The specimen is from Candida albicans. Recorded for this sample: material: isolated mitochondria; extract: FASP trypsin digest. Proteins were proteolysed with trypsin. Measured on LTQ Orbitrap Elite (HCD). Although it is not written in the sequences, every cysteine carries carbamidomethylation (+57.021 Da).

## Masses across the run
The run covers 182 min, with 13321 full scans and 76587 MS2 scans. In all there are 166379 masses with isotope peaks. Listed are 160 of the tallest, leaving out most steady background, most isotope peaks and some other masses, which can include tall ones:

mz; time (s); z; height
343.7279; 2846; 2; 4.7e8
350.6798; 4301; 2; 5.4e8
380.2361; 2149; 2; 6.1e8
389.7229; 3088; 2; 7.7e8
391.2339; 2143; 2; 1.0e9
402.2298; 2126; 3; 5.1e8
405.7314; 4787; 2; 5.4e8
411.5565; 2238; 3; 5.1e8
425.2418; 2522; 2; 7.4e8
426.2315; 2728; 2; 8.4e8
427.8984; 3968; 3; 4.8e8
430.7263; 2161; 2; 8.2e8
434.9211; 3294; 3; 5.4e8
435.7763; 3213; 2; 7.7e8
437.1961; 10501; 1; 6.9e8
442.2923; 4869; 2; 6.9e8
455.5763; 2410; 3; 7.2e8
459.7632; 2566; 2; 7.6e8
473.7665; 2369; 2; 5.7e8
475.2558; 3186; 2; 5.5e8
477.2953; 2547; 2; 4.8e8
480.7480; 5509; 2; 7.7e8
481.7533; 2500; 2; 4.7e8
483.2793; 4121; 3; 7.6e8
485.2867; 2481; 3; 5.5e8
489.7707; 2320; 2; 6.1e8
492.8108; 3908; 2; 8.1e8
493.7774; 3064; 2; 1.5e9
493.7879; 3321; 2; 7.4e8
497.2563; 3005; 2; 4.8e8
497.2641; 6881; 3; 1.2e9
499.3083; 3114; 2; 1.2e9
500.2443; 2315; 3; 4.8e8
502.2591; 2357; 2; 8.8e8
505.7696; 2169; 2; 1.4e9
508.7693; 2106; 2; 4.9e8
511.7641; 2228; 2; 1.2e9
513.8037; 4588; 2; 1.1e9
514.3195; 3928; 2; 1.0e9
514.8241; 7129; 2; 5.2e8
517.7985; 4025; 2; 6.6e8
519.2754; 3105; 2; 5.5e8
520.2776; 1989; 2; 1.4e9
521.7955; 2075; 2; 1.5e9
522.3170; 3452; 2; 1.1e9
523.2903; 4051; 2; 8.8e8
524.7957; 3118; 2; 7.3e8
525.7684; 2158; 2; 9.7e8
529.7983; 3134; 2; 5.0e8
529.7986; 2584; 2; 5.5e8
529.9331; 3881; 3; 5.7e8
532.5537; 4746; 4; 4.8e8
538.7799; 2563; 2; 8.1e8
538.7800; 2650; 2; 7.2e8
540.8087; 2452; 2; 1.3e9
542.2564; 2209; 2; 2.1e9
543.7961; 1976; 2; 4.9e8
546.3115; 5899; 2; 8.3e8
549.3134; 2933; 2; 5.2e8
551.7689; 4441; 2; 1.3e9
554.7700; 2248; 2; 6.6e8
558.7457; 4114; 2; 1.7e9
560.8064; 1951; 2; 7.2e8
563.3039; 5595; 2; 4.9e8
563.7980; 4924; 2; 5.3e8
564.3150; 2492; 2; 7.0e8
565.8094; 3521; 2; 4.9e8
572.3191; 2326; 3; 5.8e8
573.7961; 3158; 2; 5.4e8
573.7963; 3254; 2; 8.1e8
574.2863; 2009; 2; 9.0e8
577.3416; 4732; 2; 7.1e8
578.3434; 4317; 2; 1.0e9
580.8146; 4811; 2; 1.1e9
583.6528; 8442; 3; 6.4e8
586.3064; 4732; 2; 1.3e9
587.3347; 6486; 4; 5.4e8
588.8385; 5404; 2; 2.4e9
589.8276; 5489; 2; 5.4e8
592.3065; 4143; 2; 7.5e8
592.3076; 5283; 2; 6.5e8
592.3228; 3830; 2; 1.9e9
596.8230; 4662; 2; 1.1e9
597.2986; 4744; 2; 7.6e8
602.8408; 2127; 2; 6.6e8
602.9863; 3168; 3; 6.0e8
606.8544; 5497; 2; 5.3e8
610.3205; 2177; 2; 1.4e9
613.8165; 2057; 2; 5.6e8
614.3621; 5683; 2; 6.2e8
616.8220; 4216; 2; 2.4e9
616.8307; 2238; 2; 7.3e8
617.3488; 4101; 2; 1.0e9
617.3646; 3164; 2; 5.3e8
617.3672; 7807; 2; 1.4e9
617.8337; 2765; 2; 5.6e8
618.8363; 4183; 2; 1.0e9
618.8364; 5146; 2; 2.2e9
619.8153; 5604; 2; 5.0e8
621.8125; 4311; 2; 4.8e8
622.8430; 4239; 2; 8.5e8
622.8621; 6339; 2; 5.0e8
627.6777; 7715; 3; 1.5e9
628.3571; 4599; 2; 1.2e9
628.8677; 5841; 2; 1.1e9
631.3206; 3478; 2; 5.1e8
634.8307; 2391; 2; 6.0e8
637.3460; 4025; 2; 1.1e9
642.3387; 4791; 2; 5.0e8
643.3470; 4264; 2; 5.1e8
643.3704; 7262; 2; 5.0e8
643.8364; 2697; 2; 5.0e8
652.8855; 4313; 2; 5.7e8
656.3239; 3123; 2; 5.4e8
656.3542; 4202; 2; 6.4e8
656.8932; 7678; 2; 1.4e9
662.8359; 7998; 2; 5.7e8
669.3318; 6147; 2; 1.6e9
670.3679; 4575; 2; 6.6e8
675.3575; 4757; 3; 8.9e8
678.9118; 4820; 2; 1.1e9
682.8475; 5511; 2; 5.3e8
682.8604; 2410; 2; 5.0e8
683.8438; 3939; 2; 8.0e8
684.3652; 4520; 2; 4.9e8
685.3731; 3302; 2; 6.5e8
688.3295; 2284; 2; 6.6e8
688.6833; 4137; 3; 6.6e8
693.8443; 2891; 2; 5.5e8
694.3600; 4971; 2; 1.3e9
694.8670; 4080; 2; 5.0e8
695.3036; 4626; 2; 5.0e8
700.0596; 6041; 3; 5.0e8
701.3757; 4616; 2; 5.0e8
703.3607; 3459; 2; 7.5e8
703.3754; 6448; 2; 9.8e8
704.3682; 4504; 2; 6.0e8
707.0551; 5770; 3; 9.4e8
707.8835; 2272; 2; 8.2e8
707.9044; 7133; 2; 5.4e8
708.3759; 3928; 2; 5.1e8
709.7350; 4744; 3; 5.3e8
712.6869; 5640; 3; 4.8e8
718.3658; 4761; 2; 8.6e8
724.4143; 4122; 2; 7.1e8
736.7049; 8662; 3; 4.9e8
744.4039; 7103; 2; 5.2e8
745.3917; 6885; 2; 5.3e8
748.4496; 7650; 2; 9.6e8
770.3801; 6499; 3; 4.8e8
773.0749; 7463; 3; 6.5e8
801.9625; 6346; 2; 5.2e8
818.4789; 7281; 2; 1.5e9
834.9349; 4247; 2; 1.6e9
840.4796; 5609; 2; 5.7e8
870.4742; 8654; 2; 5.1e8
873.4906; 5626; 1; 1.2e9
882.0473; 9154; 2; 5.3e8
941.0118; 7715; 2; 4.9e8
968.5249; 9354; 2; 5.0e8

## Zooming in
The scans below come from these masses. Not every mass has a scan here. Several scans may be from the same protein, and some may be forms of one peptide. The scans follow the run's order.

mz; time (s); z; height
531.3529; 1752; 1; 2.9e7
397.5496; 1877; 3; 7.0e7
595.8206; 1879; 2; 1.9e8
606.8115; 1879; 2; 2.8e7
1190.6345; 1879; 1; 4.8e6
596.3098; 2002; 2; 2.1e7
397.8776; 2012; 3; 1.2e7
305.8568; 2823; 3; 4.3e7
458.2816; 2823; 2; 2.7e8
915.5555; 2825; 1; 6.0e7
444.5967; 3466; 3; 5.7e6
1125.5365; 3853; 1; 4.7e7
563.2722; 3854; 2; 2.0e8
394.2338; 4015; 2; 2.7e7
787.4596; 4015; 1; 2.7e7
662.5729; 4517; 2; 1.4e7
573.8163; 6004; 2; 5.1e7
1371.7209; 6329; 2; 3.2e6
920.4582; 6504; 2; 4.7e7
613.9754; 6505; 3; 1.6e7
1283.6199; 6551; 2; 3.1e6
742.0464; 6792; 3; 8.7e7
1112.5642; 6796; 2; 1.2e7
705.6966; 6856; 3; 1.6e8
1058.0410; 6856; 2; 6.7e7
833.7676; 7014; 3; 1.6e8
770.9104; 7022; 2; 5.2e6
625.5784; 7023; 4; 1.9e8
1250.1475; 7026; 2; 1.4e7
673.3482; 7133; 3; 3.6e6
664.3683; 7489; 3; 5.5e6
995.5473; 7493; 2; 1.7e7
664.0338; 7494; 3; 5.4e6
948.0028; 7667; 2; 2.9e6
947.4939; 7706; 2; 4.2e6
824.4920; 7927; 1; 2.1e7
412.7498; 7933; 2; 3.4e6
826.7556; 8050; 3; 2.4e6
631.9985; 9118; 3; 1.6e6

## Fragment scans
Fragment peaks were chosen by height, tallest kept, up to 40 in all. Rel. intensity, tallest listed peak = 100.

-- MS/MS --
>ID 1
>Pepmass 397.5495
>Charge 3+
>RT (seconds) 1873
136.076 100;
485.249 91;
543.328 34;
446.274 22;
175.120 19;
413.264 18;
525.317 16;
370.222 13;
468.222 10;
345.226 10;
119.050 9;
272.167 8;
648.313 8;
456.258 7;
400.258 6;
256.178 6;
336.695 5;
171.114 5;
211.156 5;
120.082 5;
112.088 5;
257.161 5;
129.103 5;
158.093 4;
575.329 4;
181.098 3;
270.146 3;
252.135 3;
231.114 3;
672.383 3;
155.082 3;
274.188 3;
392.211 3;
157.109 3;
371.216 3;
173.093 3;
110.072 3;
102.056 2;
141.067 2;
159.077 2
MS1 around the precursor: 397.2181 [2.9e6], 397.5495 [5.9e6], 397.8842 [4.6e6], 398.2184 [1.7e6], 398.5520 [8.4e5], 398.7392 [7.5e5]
Fragment assignments: Y immonium (136.076) | b4 (485.249) | y5 (543.328) | y4 (446.274) | y1 (175.120) | y5-18 (525.317) | b3 (370.222) | b4-17 (468.222) | y3 (345.226) | y5^2 (272.167) | b5 (648.313) | b2 (256.178) | int(AV) (171.114) | R-17 immonium (112.088) | y2-17 (257.161) | y1-17 (158.093) | int(PTA) (270.146) | int(PTA-18) (252.135) | int(TA-18) (155.082) | y2 (274.188) | y1-18 (157.109) | int(TA) (173.093)
Candidate sequences:
1. RVNDYPTAVR (99%)
Protein: Cytochrome c oxidase subunit 6, mitochondrial (COX6, A0A1D8PH08)

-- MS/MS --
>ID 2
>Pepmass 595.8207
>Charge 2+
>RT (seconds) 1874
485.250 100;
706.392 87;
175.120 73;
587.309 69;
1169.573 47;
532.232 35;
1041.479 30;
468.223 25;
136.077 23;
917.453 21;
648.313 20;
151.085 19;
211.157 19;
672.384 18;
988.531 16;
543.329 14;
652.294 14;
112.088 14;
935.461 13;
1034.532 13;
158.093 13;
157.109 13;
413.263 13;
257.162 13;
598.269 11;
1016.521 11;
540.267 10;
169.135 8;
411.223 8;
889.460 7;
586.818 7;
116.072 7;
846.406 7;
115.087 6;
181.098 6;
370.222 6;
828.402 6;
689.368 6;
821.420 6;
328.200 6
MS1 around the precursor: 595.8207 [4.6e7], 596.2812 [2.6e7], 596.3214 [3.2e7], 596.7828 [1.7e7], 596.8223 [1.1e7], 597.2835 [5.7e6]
The same neutral mass as scan 1, at another charge and at about the same time. Shared peaks include that scan's b3, b4, b5, y1 and y5.
Fragment assignments: b4 (485.250) | y6 (706.392) | y1 (175.120) | prec-17^2 (587.309) | b4-17 (468.223) | Y immonium (136.077) | b8 (917.453) | b5 (648.313) | a9 (988.531) | y5 (543.329) | R-17 immonium (112.088) | y8 (935.461) | y9 (1034.532) | y1-17 (158.093) | y1-18 (157.109) | y2-17 (257.162) | b9 (1016.521) | a8 (889.460) | prec-18^2 (586.818) | b3 (370.222) | b7-18 (828.402) | y6-17 (689.368) | y7 (821.420) | y3-17 (328.200)
Candidate sequences:
1. RVNDYPTAVR (99%)
Protein: Cytochrome c oxidase subunit 6, mitochondrial (COX6, A0A1D8PH08)

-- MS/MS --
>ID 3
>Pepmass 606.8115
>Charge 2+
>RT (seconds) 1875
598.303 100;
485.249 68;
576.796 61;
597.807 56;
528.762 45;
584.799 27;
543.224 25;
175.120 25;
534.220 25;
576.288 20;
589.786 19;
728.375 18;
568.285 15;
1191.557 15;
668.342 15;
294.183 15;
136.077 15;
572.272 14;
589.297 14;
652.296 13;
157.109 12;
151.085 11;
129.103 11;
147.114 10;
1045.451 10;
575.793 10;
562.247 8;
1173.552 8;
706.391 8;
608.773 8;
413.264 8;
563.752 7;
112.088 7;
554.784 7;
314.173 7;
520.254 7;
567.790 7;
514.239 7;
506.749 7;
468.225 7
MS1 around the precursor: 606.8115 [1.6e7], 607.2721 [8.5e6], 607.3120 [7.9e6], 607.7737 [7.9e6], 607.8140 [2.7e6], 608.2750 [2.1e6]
Fragment assignments: none made
Candidate sequences: unidentified

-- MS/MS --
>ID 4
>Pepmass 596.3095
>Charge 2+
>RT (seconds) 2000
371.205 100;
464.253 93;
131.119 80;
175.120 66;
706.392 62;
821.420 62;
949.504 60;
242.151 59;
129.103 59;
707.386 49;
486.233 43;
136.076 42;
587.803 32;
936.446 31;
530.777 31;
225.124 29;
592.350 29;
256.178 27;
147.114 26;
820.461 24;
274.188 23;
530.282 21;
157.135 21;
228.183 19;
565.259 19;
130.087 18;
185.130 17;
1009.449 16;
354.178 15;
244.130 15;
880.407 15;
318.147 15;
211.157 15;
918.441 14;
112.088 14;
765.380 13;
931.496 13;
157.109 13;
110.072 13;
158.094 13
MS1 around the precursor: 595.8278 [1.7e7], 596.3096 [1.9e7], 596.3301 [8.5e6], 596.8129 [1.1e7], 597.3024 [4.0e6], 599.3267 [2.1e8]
Relative to scan 2, the neutral mass is about 0.98 Da heavier. Recurring here: that scan's y1, y6 and y7. Shifted by that mass: scan 2's b3 to 371.205, b4 to 486.233, b8 to 918.441, y8 to 936.446.
Fragment assignments: b3 (371.205) | y1 (175.120) | y6 (706.392) | y7 (821.420) | b4 (486.233) | Y immonium (136.076) | prec-17^2 (587.803) | y8 (936.446) | b2 (256.178) | y2 (274.188) | a2 (228.183) | b3-17 (354.178) | b8 (918.441) | R-17 immonium (112.088) | y1-18 (157.109) | y1-17 (158.094)
Candidate sequences:
1. RVN(+0.98)DYPTAVR (99%)
Protein: Cytochrome c oxidase subunit 6, mitochondrial (COX6, A0A1D8PH08)

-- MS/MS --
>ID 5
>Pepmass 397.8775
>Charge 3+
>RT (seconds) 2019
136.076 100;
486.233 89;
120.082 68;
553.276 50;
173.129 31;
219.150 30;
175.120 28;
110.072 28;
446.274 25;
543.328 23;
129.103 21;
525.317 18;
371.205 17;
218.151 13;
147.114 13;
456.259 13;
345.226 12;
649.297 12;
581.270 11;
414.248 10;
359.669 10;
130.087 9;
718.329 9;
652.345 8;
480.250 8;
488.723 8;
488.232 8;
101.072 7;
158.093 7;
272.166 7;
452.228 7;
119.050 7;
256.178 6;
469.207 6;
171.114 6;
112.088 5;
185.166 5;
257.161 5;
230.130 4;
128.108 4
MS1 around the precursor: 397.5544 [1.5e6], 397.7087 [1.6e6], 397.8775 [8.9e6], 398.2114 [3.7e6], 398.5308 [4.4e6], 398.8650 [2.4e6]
Same neutral mass as scan 4, in a different charge state and at about the same time. The peaks in common include scan 4's b2, b3, b4 and y1.
Fragment assignments: Y immonium (136.076) | b4 (486.233) | y1 (175.120) | y4 (446.274) | y5 (543.328) | y5-18 (525.317) | b3 (371.205) | y3 (345.226) | b5 (649.297) | y1-17 (158.093) | y5^2 (272.166) | b2 (256.178) | b4-17 (469.207) | int(AV) (171.114) | R-17 immonium (112.088) | y2-17 (257.161)
Candidate sequences:
1. RVN(+0.98)DYPTAVR (98%)
Protein: Cytochrome c oxidase subunit 6, mitochondrial (COX6, A0A1D8PH08)

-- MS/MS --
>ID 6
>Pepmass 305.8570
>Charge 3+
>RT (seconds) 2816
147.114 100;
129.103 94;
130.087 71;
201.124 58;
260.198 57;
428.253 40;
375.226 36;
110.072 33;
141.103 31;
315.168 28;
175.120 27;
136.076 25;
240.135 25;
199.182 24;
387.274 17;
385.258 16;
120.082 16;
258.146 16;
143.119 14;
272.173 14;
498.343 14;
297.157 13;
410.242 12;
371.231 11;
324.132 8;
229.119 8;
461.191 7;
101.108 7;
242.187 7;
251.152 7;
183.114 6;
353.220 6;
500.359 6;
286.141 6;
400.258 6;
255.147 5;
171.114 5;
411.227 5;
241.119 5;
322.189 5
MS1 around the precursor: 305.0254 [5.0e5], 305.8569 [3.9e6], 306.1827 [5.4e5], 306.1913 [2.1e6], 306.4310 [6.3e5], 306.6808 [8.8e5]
Fragment assignments: y1 (147.114) | y1-18 (129.103) | y1-17 (130.087) | int(ID-28) (201.124) | y2 (260.198) | b4 (428.253) | y3 (375.226) | b2-18 (240.135) | b2 (258.146) | int(LG-28) (143.119) | b4-18 (410.242) | b3 (371.231) | int(ID) (229.119) | a1 (101.108) | y2-18 (242.187) | b3-18 (353.220) | int(GID) (286.141) | a4 (400.258) | int(LG) (171.114) | b4-17 (411.227) | b2-17 (241.119)
Candidate sequences:
1. KELGIDLK (99%)
Protein: Cytochrome c oxidase subunit 6, mitochondrial (COX6, A0A1D8PH08)

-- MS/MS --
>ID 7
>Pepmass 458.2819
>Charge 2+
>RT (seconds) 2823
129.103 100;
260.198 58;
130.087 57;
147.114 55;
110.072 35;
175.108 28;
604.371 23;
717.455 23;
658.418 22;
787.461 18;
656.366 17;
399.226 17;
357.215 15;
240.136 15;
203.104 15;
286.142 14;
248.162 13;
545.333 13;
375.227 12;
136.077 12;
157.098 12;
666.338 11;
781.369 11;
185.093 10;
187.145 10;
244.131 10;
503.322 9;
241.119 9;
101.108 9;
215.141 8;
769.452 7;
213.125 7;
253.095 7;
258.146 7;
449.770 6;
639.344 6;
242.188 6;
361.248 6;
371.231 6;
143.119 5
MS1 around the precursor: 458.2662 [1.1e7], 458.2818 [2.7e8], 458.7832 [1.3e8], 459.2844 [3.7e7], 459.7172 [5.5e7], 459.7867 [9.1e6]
Same neutral mass as scan 6, in a different charge state and at about the same time. Recurring here: scan 6's b2, b3, y1, y2 and y3.
Fragment assignments: y1-18 (129.103) | y2 (260.198) | y1-17 (130.087) | y1 (147.114) | y6 (658.418) | y7 (787.461) | b6 (656.366) | int(LGID) (399.226) | y3-18 (357.215) | b2-18 (240.136) | int(GID) (286.142) | y5 (545.333) | y3 (375.227) | b2-17 (241.119) | a1 (101.108) | b7 (769.452) | b2 (258.146) | prec-17^2 (449.770) | b6-17 (639.344) | y2-18 (242.188) | b3 (371.231)
Candidate sequences:
1. KELGIDLK (99%)
Protein: Cytochrome c oxidase subunit 6, mitochondrial (COX6, A0A1D8PH08)

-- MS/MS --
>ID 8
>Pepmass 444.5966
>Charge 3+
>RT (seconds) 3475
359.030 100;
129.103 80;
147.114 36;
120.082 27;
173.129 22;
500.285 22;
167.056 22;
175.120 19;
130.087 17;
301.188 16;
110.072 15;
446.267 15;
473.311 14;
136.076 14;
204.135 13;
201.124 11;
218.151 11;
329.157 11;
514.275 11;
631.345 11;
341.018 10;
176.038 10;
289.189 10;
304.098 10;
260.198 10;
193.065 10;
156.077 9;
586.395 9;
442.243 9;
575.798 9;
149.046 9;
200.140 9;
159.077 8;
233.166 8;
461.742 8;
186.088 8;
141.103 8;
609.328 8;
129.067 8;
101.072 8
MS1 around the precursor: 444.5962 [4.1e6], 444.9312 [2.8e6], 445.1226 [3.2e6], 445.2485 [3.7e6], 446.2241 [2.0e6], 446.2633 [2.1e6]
Fragment assignments: F immonium (120.082) | y4 (500.285) | y1 (175.120)
Candidate sequences:
1. SKDFIIKPLDR (60%)
Protein: Mannosyl-oligosaccharide 1,2-alpha-mannosidase (MNS1, Q8J0Q0), if the peptide is right

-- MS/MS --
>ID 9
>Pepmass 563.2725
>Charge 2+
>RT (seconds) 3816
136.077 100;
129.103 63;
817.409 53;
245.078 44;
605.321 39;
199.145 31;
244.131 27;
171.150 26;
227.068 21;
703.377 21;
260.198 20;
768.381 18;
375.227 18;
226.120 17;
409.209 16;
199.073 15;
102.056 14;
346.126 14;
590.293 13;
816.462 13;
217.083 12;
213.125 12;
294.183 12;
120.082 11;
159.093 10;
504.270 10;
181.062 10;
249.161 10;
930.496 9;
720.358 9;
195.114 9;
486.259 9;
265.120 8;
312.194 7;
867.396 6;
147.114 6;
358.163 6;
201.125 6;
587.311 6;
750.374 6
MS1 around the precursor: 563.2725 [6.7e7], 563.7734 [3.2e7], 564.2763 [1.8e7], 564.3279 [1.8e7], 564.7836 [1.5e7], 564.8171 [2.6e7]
Fragment assignments: Y immonium (136.077) | b2 (245.078) | y5 (605.321) | int(DK) (244.131) | b2-18 (227.068) | y2 (260.198) | y6 (768.381) | y3 (375.227) | a1 (102.056) | int(TED) (346.126) | a2 (217.083) | y4 (504.270) | y4-18 (486.259) | int(YT) (265.120) | b3 (358.163) | y5-18 (587.311) | y6-18 (750.374)
Candidate sequences:
1. EDLYTEDKI (99%)
Protein: Cytochrome c oxidase subunit 6, mitochondrial (COX6, A0A1D8PH08)

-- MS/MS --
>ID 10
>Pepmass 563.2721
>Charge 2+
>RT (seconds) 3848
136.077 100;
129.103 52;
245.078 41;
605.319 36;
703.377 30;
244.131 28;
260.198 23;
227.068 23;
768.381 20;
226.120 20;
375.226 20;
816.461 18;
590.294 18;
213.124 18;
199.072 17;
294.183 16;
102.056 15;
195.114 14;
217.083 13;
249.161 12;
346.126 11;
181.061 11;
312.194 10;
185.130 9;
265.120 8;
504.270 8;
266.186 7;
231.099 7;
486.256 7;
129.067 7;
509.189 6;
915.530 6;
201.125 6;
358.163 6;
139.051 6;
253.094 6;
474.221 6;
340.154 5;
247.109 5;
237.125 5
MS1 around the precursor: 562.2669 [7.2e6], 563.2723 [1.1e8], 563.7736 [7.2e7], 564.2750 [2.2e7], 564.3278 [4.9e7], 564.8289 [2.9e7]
The same precursor as scan 9. Recurring here: that scan's b2, b3, y2, y3, y4, y5 and y6.
Fragment assignments: Y immonium (136.077) | b2 (245.078) | y5 (605.319) | int(DK) (244.131) | y2 (260.198) | b2-18 (227.068) | y6 (768.381) | y3 (375.226) | a1 (102.056) | a2 (217.083) | int(TED) (346.126) | int(YT) (265.120) | y4 (504.270) | int(TE) (231.099) | y4-18 (486.256) | int(YTED) (509.189) | b3 (358.163) | int(TEDK) (474.221) | b3-18 (340.154) | int(YT-18) (247.109) | int(YT-28) (237.125)
Candidate sequences:
1. EDLYTEDKI (99%)
Protein: Cytochrome c oxidase subunit 6, mitochondrial (COX6, A0A1D8PH08)

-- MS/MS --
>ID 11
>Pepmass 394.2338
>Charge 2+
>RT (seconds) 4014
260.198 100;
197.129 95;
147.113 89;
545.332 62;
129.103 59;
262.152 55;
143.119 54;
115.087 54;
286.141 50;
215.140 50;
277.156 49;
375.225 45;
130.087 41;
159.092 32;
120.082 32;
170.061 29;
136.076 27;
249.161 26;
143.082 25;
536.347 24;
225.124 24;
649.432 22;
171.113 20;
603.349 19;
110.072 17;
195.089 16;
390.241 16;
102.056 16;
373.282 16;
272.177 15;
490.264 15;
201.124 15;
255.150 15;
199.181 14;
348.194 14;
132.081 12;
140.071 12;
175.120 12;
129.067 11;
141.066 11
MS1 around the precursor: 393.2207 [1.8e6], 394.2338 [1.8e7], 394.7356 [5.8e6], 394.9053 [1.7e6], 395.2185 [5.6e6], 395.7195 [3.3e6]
Against scan 6, the neutral mass is about 128.10 Da lighter. The peaks in common include that scan's y1, y2 and y3.
Fragment assignments: y2 (260.198) | y1 (147.113) | y5 (545.332) | y1-18 (129.103) | int(GID) (286.141) | a2 (215.140) | y3 (375.225) | y1-17 (130.087) | b2-18 (225.124) | a1 (102.056)
Candidate sequences:
1. ELGIDLK (95%)
Protein: Cytochrome c oxidase subunit 6, mitochondrial (COX6, A0A1D8PH08)

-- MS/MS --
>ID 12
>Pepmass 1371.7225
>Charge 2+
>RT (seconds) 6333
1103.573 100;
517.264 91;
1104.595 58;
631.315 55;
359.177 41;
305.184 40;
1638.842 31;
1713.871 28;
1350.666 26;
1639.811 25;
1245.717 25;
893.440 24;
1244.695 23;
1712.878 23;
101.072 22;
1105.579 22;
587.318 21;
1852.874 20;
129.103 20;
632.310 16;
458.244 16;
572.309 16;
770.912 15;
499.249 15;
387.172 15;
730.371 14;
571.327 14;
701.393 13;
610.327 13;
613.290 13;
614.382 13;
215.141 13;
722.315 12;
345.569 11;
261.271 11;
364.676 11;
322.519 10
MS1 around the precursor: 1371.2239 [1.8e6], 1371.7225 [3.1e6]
Fragment assignments: y10 (1103.573) | y5 (517.264) | y6 (631.315) | b3 (359.177) | y3 (305.184) | b15 (1638.842) | y16 isotope (1713.871) | y8 (893.440) | y16 (1712.878) | Q immonium (101.072) | int(PIYVN) (587.318) | y1-18 (129.103) | b4 (458.244) | y5-18 (499.249) | y7 (730.371) | b5 (571.327) | y6-18 (613.290)
Candidate sequences:
1. VMQVLESNKPQDGLVPIYVNPDTGK selected as M+1 (90%)
Protein: Mannosyl-oligosaccharide 1,2-alpha-mannosidase (MNS1, Q8J0Q0)

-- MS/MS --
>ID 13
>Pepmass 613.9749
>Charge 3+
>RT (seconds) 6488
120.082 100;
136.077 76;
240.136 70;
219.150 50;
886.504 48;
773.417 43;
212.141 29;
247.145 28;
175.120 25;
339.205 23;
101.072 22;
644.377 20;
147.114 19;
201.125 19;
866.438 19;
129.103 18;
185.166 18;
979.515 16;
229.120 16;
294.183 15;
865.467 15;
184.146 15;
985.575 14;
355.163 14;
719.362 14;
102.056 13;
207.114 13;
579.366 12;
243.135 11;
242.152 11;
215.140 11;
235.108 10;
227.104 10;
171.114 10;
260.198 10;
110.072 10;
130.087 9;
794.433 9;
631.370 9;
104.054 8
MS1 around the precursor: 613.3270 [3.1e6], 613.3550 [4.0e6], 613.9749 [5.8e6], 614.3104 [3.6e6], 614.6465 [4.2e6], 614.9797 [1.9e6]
Fragment assignments: Y immonium (136.077) | Q immonium (101.072) | y1 (147.114) | a2 (201.125) | y1-18 (129.103) | b2 (229.120) | y7 (865.467) | int(PEQ) (355.163) | E immonium (102.056) | y2 (260.198) | y1-17 (130.087) | y6 (794.433) | y5 (631.370)
Candidate sequences:
1. VETPEQYQAYLEELK (90%)
Protein: Cytochrome c oxidase subunit 6, mitochondrial (COX6, A0A1D8PH08)

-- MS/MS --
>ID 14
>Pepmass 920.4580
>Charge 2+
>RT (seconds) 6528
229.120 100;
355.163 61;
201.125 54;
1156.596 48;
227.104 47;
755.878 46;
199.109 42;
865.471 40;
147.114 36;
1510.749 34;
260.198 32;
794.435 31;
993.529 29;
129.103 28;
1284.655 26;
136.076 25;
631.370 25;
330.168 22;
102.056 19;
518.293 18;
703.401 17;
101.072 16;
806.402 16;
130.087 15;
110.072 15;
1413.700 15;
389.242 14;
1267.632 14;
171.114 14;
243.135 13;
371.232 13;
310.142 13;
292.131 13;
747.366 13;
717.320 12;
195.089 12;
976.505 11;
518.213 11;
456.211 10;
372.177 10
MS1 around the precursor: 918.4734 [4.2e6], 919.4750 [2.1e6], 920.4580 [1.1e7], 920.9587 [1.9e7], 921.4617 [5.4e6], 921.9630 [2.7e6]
Same neutral mass as scan 13, in a different charge state. Recurring here: scan 13's b2, y1, y2, y5, y6 and y7.
Fragment assignments: b2 (229.120) | int(PEQ) (355.163) | a2 (201.125) | y9 (1156.596) | int(PE) (227.104) | y12^2 (755.878) | int(TP) (199.109) | y7 (865.471) | y1 (147.114) | y12 (1510.749) | y2 (260.198) | y6 (794.435) | y8 (993.529) | y1-18 (129.103) | y10 (1284.655) | Y immonium (136.076) | y5 (631.370) | b3 (330.168) | E immonium (102.056) | Q immonium (101.072) | y13^2 (806.402) | y1-17 (130.087) | y11 (1413.700) | y3 (389.242) | y10-17 (1267.632) | int(TP-28) (171.114) | int(LE) (243.135) | y3-18 (371.232) | int(QY) (292.131) | y12-17^2 (747.366) | int(PEQYQA) (717.320) | y8-17 (976.505) | int(TPEQ) (456.211) | int(LEE) (372.177)
Candidate sequences:
1. VETPEQYQAYLEELK (99%)
Protein: Cytochrome c oxidase subunit 6, mitochondrial (COX6, A0A1D8PH08)

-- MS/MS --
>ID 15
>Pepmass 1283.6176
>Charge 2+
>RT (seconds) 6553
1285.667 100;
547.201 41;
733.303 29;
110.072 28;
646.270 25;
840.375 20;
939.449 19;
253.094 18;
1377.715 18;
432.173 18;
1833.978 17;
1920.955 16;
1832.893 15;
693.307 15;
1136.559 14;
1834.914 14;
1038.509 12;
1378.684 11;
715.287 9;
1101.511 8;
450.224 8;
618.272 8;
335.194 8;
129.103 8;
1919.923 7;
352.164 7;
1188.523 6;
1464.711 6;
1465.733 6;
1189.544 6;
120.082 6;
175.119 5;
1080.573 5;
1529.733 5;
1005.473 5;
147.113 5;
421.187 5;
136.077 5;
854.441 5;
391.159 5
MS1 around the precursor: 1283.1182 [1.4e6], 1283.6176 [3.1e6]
Fragment assignments: b4 (547.201) | b6 (733.303) | H immonium (110.072) | b5 (646.270) | y7 (840.375) | y8 (939.449) | int(HD) (253.094) | y12 (1377.715) | b3 (432.173) | y6 (693.307) | y9 (1038.509) | b6-18 (715.287) | b10 (1101.511) | y4 (450.224) | a5 (618.272) | y3 (335.194) | y1-18 (129.103) | int(HDV) (352.164) | y13 (1464.711) | F immonium (120.082) | y1 (147.113) | Y immonium (136.077) | b16-18^2 (854.441)
Candidate sequences:
1. MYHDVSPTGLSPEIVVFNEDTSK selected as M+1 (99%)
Protein: Mannosyl-oligosaccharide 1,2-alpha-mannosidase (MNS1, Q8J0Q0)

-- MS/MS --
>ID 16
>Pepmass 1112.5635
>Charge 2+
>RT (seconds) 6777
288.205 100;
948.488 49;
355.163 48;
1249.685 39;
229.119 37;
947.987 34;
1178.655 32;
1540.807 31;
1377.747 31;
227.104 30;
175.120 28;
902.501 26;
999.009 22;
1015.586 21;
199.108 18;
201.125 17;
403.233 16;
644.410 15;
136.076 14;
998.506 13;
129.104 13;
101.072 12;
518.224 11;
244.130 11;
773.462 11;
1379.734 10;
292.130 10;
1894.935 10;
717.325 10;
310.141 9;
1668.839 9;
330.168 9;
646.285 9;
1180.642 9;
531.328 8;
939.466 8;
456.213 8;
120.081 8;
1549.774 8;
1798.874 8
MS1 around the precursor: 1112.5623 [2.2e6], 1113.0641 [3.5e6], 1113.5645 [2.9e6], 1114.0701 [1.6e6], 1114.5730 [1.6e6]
Compared with scan 13, the neutral mass is about 384.21 Da heavier. The peaks in common include scan 13's b2. Moved by the same mass: that scan's y1 to 531.328 (y4 here), y2 to 644.410 (y5 here), y5 to 1015.586 (y8 here), y6 to 1178.655 (y9 here), y7 to 1249.685 (y10 here).
Fragment assignments: y2 (288.205) | y15^2 isotope (948.488) | int(PEQ) (355.163) | y10 (1249.685) | b2 (229.119) | y15^2 (947.987) | y9 (1178.655) | y12 (1540.807) | y11 (1377.747) | int(PE) (227.104) | y1 (175.120) | y7 (902.501) | y16^2 isotope (999.009) | y8 (1015.586) | int(TP) (199.108) | a2 (201.125) | y3 (403.233) | y5 (644.410) | Y immonium (136.076) | y16^2 (998.506) | Q immonium (101.072) | int(PEQY) (518.224) | int(KD) (244.130) | y6 (773.462) | int(QY) (292.130) | int(PEQYQA) (717.325) | b3 (330.168) | int(PEQYQ) (646.285) | y4 (531.328) | y15-17^2 (939.466) | int(TPEQ) (456.213)
Candidate sequences:
1. VETPEQYQAYLEELKDIR (99%)
Protein: Cytochrome c oxidase subunit 6, mitochondrial (COX6, A0A1D8PH08)

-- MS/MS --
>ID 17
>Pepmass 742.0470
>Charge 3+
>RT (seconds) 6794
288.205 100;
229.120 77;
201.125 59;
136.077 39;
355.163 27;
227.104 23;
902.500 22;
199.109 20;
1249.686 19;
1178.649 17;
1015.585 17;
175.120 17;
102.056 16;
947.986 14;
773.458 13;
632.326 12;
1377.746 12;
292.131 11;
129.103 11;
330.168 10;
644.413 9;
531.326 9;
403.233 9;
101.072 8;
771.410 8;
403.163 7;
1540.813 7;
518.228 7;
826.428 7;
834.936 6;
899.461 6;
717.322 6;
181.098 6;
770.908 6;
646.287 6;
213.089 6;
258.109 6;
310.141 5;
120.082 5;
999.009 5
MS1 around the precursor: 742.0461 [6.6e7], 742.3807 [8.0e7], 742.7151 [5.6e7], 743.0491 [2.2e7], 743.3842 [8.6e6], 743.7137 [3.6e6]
Same neutral mass as scan 16, at another charge and at about the same time. The peaks in common include that scan's y6, y7, y8, y9, y10, y11, y12 and y15^2.
Fragment assignments: y2 (288.205) | b2 (229.120) | a2 (201.125) | Y immonium (136.077) | int(PEQ) (355.163) | int(PE) (227.104) | y7 (902.500) | int(TP) (199.109) | y10 (1249.686) | y9 (1178.649) | y8 (1015.585) | y1 (175.120) | E immonium (102.056) | y15^2 (947.986) | y6 (773.458) | y15^3 (632.326) | y11 (1377.746) | int(QY) (292.131) | b3 (330.168) | y5 (644.413) | y4 (531.326) | y3 (403.233) | Q immonium (101.072) | y12^2 isotope (771.410) | y12 (1540.813) | int(PEQY) (518.228) | y13-17^2 (826.428) | y13^2 (834.936) | y14^2 (899.461) | int(PEQYQA) (717.322) | int(TP-18) (181.098) | y12^2 (770.908) | int(PEQYQ) (646.287) | int(EQ) (258.109)
Candidate sequences:
1. VETPEQYQAYLEELKDIR (99%)
Protein: Cytochrome c oxidase subunit 6, mitochondrial (COX6, A0A1D8PH08)

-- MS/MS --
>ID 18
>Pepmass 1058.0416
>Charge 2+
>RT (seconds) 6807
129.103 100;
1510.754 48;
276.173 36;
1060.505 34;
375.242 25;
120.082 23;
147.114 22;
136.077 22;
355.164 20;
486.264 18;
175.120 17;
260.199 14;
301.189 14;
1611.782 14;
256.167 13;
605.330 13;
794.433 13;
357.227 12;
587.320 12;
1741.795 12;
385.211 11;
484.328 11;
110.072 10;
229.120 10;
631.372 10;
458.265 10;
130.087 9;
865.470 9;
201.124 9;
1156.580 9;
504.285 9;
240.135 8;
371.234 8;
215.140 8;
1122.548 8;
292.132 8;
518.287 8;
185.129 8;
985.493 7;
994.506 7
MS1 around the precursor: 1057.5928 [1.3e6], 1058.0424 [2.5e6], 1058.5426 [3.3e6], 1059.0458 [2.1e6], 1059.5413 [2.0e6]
Against scan 13, this peptide measures about 275.17 Da heavier. The peaks in common include scan 13's y1, y2, y5, y6 and y7. Shifted by that mass: scan 13's b2 to 504.285 (b4 here).
Fragment assignments: y1-18 (129.103) | y12 (1510.754) | b2 (276.173) | b3 (375.242) | F immonium (120.082) | y1 (147.114) | Y immonium (136.077) | int(PEQ) (355.164) | y2 (260.199) | y13 (1611.782) | b5 (605.330) | y6 (794.433) | b3-18 (357.227) | b5-18 (587.320) | int(VE) (229.120) | y5 (631.372) | int(KVET) (458.265) | y1-17 (130.087) | y7 (865.470) | int(VE-28) (201.124) | y9 (1156.580) | b4 (504.285) | y3-18 (371.234) | b9 (1122.548) | int(QY) (292.132) | y4 (518.287)
Candidate sequences:
1. FKVETPEQYQAYLEELK (99%)
Protein: Cytochrome c oxidase subunit 6, mitochondrial (COX6, A0A1D8PH08)

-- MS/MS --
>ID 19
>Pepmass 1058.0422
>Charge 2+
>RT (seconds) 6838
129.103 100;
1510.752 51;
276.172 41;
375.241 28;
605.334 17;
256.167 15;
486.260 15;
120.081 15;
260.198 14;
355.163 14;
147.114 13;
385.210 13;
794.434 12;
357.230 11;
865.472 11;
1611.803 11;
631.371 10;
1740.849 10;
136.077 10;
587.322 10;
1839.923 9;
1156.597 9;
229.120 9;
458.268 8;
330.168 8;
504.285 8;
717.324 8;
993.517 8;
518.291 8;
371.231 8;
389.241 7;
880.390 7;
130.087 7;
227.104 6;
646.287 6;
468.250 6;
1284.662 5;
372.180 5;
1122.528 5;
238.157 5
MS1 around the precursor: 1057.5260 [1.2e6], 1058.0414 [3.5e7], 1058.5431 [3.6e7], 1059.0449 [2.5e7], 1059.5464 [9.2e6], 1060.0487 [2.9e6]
Same precursor as scan 18. The peaks in common include scan 18's y2, y4, y5, y6, y7, y9, y12 and y13.
Fragment assignments: y1-18 (129.103) | y12 (1510.752) | b2 (276.172) | b3 (375.241) | b5 (605.334) | F immonium (120.081) | y2 (260.198) | int(PEQ) (355.163) | y1 (147.114) | y6 (794.434) | b3-18 (357.230) | y7 (865.472) | y13 (1611.803) | y5 (631.371) | y14 (1740.849) | Y immonium (136.077) | b5-18 (587.322) | y15 (1839.923) | y9 (1156.597) | int(VE) (229.120) | int(VET) (330.168) | b4 (504.285) | int(PEQYQA) (717.324) | y4 (518.291) | y3-18 (371.231) | y3 (389.241) | y1-17 (130.087) | int(PE) (227.104) | int(PEQYQ) (646.287) | y10 (1284.662) | int(LEE) (372.180)
Candidate sequences:
1. FKVETPEQYQAYLEELK (99%)
Protein: Cytochrome c oxidase subunit 6, mitochondrial (COX6, A0A1D8PH08)

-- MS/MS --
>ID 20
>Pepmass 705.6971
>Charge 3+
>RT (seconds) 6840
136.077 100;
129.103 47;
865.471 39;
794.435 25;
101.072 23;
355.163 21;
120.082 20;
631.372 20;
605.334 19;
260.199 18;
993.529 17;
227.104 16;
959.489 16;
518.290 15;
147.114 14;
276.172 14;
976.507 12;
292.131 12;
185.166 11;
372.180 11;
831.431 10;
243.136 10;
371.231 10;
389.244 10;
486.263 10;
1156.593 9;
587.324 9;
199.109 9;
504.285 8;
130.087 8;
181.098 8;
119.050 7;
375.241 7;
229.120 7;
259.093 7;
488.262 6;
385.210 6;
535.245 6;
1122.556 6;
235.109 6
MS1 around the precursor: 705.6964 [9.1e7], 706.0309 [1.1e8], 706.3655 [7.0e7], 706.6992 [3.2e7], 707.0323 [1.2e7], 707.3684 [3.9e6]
The same neutral mass as scan 19, at another charge and at about the same time. Recurring here: that scan's y1, y2, y3, y4, y5, y6, y7 and y9.
Fragment assignments: Y immonium (136.077) | y1-18 (129.103) | y7 (865.471) | y6 (794.435) | Q immonium (101.072) | int(PEQ) (355.163) | F immonium (120.082) | y5 (631.372) | b5 (605.334) | y2 (260.199) | y8 (993.529) | int(PE) (227.104) | b8 (959.489) | y4 (518.290) | y1 (147.114) | b2 (276.172) | y8-17 (976.507) | int(QY) (292.131) | int(LEE) (372.180) | b7 (831.431) | int(LE) (243.136) | y3-18 (371.231) | y3 (389.244) | y9 (1156.593) | b5-18 (587.324) | int(TP) (199.109) | b4 (504.285) | y1-17 (130.087) | int(TP-18) (181.098) | b3 (375.241) | int(VE) (229.120) | int(EE) (259.093) | y8-18^2 (488.262) | int(YLEE) (535.245) | b9 (1122.556) | int(AY) (235.109)
Candidate sequences:
1. FKVETPEQYQAYLEELK (99%)
Protein: Cytochrome c oxidase subunit 6, mitochondrial (COX6, A0A1D8PH08)

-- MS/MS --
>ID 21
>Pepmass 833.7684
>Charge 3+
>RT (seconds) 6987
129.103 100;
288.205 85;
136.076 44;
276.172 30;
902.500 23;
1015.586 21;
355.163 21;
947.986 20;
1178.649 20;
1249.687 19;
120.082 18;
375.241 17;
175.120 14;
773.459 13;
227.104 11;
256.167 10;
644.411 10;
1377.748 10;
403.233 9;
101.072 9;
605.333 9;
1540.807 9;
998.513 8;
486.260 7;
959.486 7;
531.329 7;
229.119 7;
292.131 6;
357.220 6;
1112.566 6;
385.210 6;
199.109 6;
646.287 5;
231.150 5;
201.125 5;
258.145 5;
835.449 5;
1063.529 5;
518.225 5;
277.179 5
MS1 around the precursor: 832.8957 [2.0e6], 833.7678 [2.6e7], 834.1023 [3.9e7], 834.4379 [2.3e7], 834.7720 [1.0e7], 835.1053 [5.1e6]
Against scan 17, this peptide measures about 275.16 Da heavier. Shared peaks include that scan's y6, y7, y8, y9, y10, y11, y12 and y15^2. Moved by the same mass: that scan's b3 to 605.333 (b5 here).
Fragment assignments: y2 (288.205) | Y immonium (136.076) | b2 (276.172) | y7 (902.500) | y8 (1015.586) | int(PEQ) (355.163) | y15^2 (947.986) | y9 (1178.649) | y10 (1249.687) | F immonium (120.082) | b3 (375.241) | y1 (175.120) | y6 (773.459) | int(PE) (227.104) | y5 (644.411) | y11 (1377.748) | y3 (403.233) | Q immonium (101.072) | b5 (605.333) | y12 (1540.807) | y16^2 (998.513) | int(ELKD) (486.260) | b8 (959.486) | y4 (531.329) | int(VE) (229.119) | int(QY) (292.131) | y18^2 (1112.566) | int(TP) (199.109) | int(PEQYQ) (646.287) | int(VE-28) (201.125) | int(PEQY) (518.225)
Candidate sequences:
1. FKVETPEQYQAYLEELKDIR (99%)
Protein: Cytochrome c oxidase subunit 6, mitochondrial (COX6, A0A1D8PH08)

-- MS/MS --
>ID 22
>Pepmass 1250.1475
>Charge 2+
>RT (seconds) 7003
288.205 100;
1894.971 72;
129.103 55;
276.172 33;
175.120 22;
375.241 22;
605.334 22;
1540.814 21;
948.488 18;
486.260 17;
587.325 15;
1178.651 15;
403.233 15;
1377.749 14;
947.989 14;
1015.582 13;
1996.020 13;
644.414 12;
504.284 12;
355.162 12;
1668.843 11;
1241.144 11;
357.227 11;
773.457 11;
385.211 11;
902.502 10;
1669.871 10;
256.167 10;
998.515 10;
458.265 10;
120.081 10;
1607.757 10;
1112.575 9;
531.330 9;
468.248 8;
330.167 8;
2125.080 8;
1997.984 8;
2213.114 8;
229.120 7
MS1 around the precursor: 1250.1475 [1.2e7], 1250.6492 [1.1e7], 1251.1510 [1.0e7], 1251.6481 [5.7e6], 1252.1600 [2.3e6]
The same neutral mass as scan 21, in a different charge state and at about the same time. The peaks in common include that scan's y7, y8, y9, y11, y12, y15^2, y16^2 and y18^2.
Fragment assignments: y2 (288.205) | y15 (1894.971) | b2 (276.172) | y1 (175.120) | b3 (375.241) | b5 (605.334) | y12 (1540.814) | y15^2 isotope (948.488) | int(ELKD) (486.260) | b5-18 (587.325) | y9 (1178.651) | y3 (403.233) | y11 (1377.749) | y15^2 (947.989) | y8 (1015.582) | y16 (1996.020) | y5 (644.414) | b4 (504.284) | int(PEQ) (355.162) | prec-18^2 (1241.144) | y6 (773.457) | y7 (902.502) | y16^2 (998.515) | int(KVET) (458.265) | F immonium (120.081) | y18^2 (1112.575) | y4 (531.330) | int(VET) (330.167) | y17 (2125.080) | int(VE) (229.120)
Candidate sequences:
1. FKVETPEQYQAYLEELKDIR (99%)
Protein: Cytochrome c oxidase subunit 6, mitochondrial (COX6, A0A1D8PH08)

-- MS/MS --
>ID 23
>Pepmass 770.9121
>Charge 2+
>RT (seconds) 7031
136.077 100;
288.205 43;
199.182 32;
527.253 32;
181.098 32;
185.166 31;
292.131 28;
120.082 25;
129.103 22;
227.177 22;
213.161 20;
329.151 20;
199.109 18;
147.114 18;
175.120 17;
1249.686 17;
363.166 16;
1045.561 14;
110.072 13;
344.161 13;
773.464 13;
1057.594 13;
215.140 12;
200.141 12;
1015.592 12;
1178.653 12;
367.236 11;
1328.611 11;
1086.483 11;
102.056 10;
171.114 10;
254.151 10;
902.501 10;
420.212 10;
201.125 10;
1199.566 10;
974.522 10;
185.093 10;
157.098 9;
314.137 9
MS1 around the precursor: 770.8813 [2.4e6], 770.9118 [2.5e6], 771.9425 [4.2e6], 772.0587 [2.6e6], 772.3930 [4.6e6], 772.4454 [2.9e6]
Relative to scan 16, this peptide measures about 683.30 Da lighter. Recurring here: scan 16's y1, y2, y6, y7, y8, y9 and y10.
Fragment assignments: Y immonium (136.077) | y2 (288.205) | b2 (292.131) | y1 (175.120) | y10 (1249.686) | b3 (363.166) | y6 (773.464) | y8 (1015.592) | y9 (1178.653) | E immonium (102.056) | y7 (902.501)
Candidate sequences:
1. YQAYLEELKDIR (99%)
Protein: Cytochrome c oxidase subunit 6, mitochondrial (COX6, A0A1D8PH08)

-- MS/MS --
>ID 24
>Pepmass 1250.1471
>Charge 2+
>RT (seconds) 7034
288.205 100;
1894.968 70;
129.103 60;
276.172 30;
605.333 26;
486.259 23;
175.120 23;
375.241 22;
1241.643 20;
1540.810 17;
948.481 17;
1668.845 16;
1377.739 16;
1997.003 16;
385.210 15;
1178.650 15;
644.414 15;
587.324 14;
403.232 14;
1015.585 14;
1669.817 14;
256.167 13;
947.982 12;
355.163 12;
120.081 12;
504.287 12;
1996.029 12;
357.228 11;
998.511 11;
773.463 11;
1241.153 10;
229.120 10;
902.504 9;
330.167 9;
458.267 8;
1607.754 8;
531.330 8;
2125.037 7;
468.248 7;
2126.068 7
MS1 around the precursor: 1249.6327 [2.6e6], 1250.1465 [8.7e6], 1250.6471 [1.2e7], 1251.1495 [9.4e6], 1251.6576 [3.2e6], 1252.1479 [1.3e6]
Same precursor as scan 22. Recurring here: that scan's y8, y9, y11, y12, y15, y15^2, y16 and y16^2.
Fragment assignments: y2 (288.205) | y15 (1894.968) | b2 (276.172) | b5 (605.333) | int(ELKD) (486.259) | y1 (175.120) | b3 (375.241) | prec-17^2 (1241.643) | y12 (1540.810) | y15^2 isotope (948.481) | y11 (1377.739) | y9 (1178.650) | y5 (644.414) | b5-18 (587.324) | y3 (403.232) | y8 (1015.585) | y15^2 (947.982) | int(PEQ) (355.163) | F immonium (120.081) | b4 (504.287) | y16 (1996.029) | b3-18 (357.228) | y16^2 (998.511) | y6 (773.463) | prec-18^2 (1241.153) | int(VE) (229.120) | y7 (902.504) | int(VET) (330.167) | int(KVET) (458.267) | y4 (531.330)
Candidate sequences:
1. FKVETPEQYQAYLEELKDIR (99%)
Protein: Cytochrome c oxidase subunit 6, mitochondrial (COX6, A0A1D8PH08)

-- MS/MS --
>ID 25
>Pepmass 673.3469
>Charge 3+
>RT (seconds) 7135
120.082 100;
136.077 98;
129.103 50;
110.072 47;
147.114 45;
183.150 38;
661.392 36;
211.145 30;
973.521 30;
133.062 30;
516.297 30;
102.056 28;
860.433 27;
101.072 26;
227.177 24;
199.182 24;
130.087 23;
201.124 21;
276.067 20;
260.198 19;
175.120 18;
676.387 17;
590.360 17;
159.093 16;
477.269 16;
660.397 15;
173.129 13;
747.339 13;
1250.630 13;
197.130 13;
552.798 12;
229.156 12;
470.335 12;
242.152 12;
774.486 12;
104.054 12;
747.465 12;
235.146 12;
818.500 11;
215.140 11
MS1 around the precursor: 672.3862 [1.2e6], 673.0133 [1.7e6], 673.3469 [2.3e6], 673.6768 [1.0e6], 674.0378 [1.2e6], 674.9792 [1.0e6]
Fragment assignments: y1-18 (129.103) | y1 (147.114) | Q immonium (101.072) | b2 (227.177) | a2 (199.182) | y1-17 (130.087) | y4-17^2 (201.124) | y2 (260.198) | M immonium (104.054)
Candidate sequences:
1. LIRNSGNQM(+15.99)RSDDPSALK (30%)
2. IPLTDYVFNTEAHPFPR selected as M+1 (15%)

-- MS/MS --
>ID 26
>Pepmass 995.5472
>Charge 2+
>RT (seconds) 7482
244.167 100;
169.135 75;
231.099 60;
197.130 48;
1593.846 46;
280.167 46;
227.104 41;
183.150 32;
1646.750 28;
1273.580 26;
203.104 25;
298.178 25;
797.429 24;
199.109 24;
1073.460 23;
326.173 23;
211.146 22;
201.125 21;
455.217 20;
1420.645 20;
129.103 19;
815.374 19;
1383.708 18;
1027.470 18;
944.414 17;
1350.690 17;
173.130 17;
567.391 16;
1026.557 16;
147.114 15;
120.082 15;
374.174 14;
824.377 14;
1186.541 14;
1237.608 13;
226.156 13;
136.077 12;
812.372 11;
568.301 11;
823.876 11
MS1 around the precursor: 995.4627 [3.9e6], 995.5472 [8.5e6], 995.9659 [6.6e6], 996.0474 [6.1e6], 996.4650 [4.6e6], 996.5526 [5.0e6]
Fragment assignments: y2 (244.167) | y14 (1593.846) | b3-18 (280.167) | b3 (298.178) | y14^2 (797.429) | int(PLD) (326.173) | b2 (201.125) | int(PLDE) (455.217) | y1-18 (129.103) | y12 (1383.708) | a2 (173.130) | y5 (567.391) | y9 (1026.557) | y1 (147.114) | y2-18 (226.156) | int(PLDEI) (568.301)
Candidate sequences:
1. VTPVPLDEIEDTNPIIPK (90%)
Protein: Mitochondrial adapter protein MCP1 transmembrane domain-containing protein (MCP1, Q5AGY8)
Likely also present: TELPEFSLEESEFNYR [z=2] - b2 (231.099) | y6 (815.374) | y7 (944.414) | y8 (1073.460) | y9 (1186.541) | y10 (1273.580) | y11 (1420.645) | y13 (1646.750)

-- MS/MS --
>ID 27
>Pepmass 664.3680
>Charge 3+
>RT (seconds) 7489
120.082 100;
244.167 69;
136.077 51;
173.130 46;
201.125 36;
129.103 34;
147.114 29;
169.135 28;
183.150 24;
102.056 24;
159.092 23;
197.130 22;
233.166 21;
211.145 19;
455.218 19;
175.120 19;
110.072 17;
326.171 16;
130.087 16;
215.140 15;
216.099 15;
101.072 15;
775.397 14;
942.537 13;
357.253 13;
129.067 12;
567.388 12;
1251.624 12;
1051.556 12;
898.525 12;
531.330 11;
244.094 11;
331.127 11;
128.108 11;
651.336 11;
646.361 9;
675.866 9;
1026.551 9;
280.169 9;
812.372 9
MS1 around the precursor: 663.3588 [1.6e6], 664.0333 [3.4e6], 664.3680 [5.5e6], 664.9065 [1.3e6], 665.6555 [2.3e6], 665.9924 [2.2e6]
Fragment assignments: y2 (244.167) | a2 (173.130) | b2 (201.125) | y1-18 (129.103) | y1 (147.114) | E immonium (102.056) | int(PLDE) (455.218) | int(PLD) (326.171) | y1-17 (130.087) | y3 (357.253) | y5 (567.388) | int(DTN) (331.127) | int(PVPLDE) (651.336) | y9 (1026.551) | b3-18 (280.169)
Candidate sequences:
1. VTPVPLDEIEDTNPIIPK selected as M+1 (90%)
Protein: Mitochondrial adapter protein MCP1 transmembrane domain-containing protein (MCP1, Q5AGY8)

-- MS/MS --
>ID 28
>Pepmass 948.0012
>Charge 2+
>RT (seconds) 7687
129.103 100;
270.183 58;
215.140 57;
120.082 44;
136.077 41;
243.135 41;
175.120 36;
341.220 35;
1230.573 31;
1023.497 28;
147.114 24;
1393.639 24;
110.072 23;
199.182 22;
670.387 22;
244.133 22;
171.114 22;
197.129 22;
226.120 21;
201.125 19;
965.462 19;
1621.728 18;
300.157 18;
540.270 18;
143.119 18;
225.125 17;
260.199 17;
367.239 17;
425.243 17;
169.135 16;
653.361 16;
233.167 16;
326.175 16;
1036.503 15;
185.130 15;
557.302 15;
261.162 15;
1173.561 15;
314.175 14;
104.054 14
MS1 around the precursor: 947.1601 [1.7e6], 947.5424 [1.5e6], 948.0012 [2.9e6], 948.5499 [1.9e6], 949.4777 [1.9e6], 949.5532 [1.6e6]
Fragment assignments: none made
Candidate sequences: no reliable match

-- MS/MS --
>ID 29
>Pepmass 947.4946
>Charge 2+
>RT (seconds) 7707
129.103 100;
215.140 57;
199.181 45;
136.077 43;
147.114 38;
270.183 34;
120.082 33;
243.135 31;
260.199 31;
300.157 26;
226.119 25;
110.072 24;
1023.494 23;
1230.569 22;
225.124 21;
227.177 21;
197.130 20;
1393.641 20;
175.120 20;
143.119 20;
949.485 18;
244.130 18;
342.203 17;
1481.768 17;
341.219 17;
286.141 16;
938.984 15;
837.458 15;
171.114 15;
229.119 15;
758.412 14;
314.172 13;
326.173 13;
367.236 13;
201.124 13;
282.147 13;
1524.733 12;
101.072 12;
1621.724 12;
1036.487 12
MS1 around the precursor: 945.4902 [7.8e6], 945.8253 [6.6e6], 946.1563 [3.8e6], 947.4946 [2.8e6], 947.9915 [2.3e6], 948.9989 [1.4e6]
Fragment assignments: a2 (215.140) | Y immonium (136.077) | b2 (243.135) | y2 (260.199) | b3 (300.157) | b2-18 (225.124) | int(IDL) (342.203) | int(GID) (286.141) | prec-17^2 (938.984) | b3-18 (282.147)
Candidate sequences:
1. ELGIDLKEDLYTEDKI (60%)
Protein: Cytochrome c oxidase subunit 6, mitochondrial (COX6, A0A1D8PH08), if the peptide is right

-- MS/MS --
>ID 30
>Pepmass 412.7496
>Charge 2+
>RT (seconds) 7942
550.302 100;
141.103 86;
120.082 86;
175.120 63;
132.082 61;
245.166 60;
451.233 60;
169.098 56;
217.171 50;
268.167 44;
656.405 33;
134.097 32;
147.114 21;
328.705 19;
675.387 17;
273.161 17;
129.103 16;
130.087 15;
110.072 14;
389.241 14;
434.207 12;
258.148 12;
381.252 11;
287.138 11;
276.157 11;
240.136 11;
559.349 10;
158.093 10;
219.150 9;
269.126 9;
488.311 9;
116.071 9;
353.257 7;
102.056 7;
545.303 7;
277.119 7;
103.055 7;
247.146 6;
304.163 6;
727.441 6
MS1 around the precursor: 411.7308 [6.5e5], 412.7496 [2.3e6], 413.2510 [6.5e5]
Fragment assignments: a2 (141.103) | b2 (169.098) | int(PAV) (268.167) | y6 (656.405) | y1 (147.114) | y6^2 (328.705) | y1-18 (129.103) | y1-17 (130.087) | y3 (389.241) | y2-18 (258.148) | int(PAVI) (381.252) | y2 (276.157) | int(APA) (240.136) | y5 (559.349) | y4 (488.311) | E immonium (102.056) | y7 (727.441)
Candidate sequences:
1. PAPAVIEK (99%)
Protein: Cytochrome c oxidase subunit 6, mitochondrial (COX6, A0A1D8PH08)

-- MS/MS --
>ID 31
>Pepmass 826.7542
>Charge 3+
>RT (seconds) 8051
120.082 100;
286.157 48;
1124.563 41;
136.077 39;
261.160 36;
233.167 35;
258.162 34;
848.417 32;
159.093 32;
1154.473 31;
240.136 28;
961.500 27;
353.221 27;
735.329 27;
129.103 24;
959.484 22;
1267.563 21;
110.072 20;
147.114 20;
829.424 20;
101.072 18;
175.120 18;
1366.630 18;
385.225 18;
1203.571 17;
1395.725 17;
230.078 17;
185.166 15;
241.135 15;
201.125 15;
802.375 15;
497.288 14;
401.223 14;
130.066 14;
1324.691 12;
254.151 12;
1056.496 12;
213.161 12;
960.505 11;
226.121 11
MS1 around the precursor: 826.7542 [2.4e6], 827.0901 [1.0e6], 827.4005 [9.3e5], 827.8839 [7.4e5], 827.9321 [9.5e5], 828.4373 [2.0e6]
Fragment assignments: none made
Candidate sequences: no peptide assigned

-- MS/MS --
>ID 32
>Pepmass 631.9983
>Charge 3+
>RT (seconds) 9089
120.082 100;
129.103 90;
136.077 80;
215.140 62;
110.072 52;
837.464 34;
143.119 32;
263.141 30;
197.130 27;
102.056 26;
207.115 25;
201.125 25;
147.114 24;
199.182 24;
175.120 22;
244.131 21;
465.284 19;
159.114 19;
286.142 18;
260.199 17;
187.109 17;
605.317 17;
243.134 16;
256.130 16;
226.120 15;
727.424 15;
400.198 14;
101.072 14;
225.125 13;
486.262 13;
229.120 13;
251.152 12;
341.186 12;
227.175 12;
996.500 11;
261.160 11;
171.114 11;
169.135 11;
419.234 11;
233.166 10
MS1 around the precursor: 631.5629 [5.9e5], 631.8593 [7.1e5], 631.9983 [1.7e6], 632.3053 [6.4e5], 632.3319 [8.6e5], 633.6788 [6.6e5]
Fragment assignments: Y immonium (136.077) | a2 (215.140) | a1 (102.056) | int(GID) (286.142) | y2 (260.199) | y5 (605.317) | b2 (243.134) | b2-18 (225.125) | y4-18 (486.262) | y8 (996.500)
Candidate sequences:
1. ELGIDLKEDLYTEDKI (90%)
Protein: Cytochrome c oxidase subunit 6, mitochondrial (COX6, A0A1D8PH08)

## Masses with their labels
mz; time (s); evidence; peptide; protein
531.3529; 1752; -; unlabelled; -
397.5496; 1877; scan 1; RVNDYPTAVR; COX6
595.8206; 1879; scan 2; RVNDYPTAVR; COX6
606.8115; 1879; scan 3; unlabelled; -
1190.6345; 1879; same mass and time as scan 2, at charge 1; RVNDYPTAVR; COX6
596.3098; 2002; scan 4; RVN(+0.98)DYPTAVR; COX6
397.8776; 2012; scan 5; RVN(+0.98)DYPTAVR; COX6
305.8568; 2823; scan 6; KELGIDLK; COX6
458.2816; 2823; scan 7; KELGIDLK; COX6
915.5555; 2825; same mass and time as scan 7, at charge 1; KELGIDLK; COX6
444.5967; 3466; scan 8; SKDFIIKPLDR (uncertain); MNS1, if the peptide is right
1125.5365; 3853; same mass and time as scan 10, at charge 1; EDLYTEDKI; COX6
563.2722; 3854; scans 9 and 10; EDLYTEDKI; COX6
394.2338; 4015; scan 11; ELGIDLK; COX6
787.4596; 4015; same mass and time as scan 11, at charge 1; ELGIDLK; COX6
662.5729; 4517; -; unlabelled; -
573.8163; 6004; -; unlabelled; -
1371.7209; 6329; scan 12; VMQVLESNKPQDGLVPIYVNPDTGK selected as M+1; MNS1
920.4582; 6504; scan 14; VETPEQYQAYLEELK; COX6
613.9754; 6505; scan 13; VETPEQYQAYLEELK; COX6
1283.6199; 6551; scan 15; MYHDVSPTGLSPEIVVFNEDTSK selected as M+1; MNS1
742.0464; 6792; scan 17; VETPEQYQAYLEELKDIR; COX6
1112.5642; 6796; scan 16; VETPEQYQAYLEELKDIR; COX6
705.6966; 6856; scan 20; FKVETPEQYQAYLEELK; COX6
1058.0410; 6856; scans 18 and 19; FKVETPEQYQAYLEELK; COX6
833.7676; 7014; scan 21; FKVETPEQYQAYLEELKDIR; COX6
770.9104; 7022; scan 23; YQAYLEELKDIR; COX6
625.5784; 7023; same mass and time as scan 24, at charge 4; FKVETPEQYQAYLEELKDIR; COX6
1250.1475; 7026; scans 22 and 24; FKVETPEQYQAYLEELKDIR; COX6
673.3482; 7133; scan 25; LIRNSGNQM(+15.99)RSDDPSALK (only a guess); -
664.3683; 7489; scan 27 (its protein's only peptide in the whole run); VTPVPLDEIEDTNPIIPK selected as M+1; MCP1 (rests on one peptide)
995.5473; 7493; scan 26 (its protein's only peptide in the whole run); VTPVPLDEIEDTNPIIPK; MCP1 (rests on one peptide)
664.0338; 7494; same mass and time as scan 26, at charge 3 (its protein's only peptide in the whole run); VTPVPLDEIEDTNPIIPK; MCP1 (rests on one peptide)
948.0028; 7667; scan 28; unlabelled; -
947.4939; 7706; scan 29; ELGIDLKEDLYTEDKI (uncertain); COX6, if the peptide is right
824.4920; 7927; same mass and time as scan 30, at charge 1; PAPAVIEK; COX6
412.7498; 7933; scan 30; PAPAVIEK; COX6
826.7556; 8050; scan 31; unlabelled; -
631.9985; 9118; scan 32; ELGIDLKEDLYTEDKI; COX6

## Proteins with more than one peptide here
- Scans 1, 2, 4, 5, 6, 7, 9, 10, 11, 13, 14, 16, 17, 18, 19, 20, 21, 22, 23, 24, 30 and 32: 11 peptides of Cytochrome c oxidase subunit 6, mitochondrial (COX6, A0A1D8PH08). These scans cover residues 84-91, 98-107 and 114-150 of its 150 residues. Scan 29 may belong here too.
- Scans 12 and 15: 2 peptides of Mannosyl-oligosaccharide 1,2-alpha-mannosidase (MNS1, Q8J0Q0). These scans cover residues 216-240 and 366-388 of its 565 residues. Scan 8 may belong here too.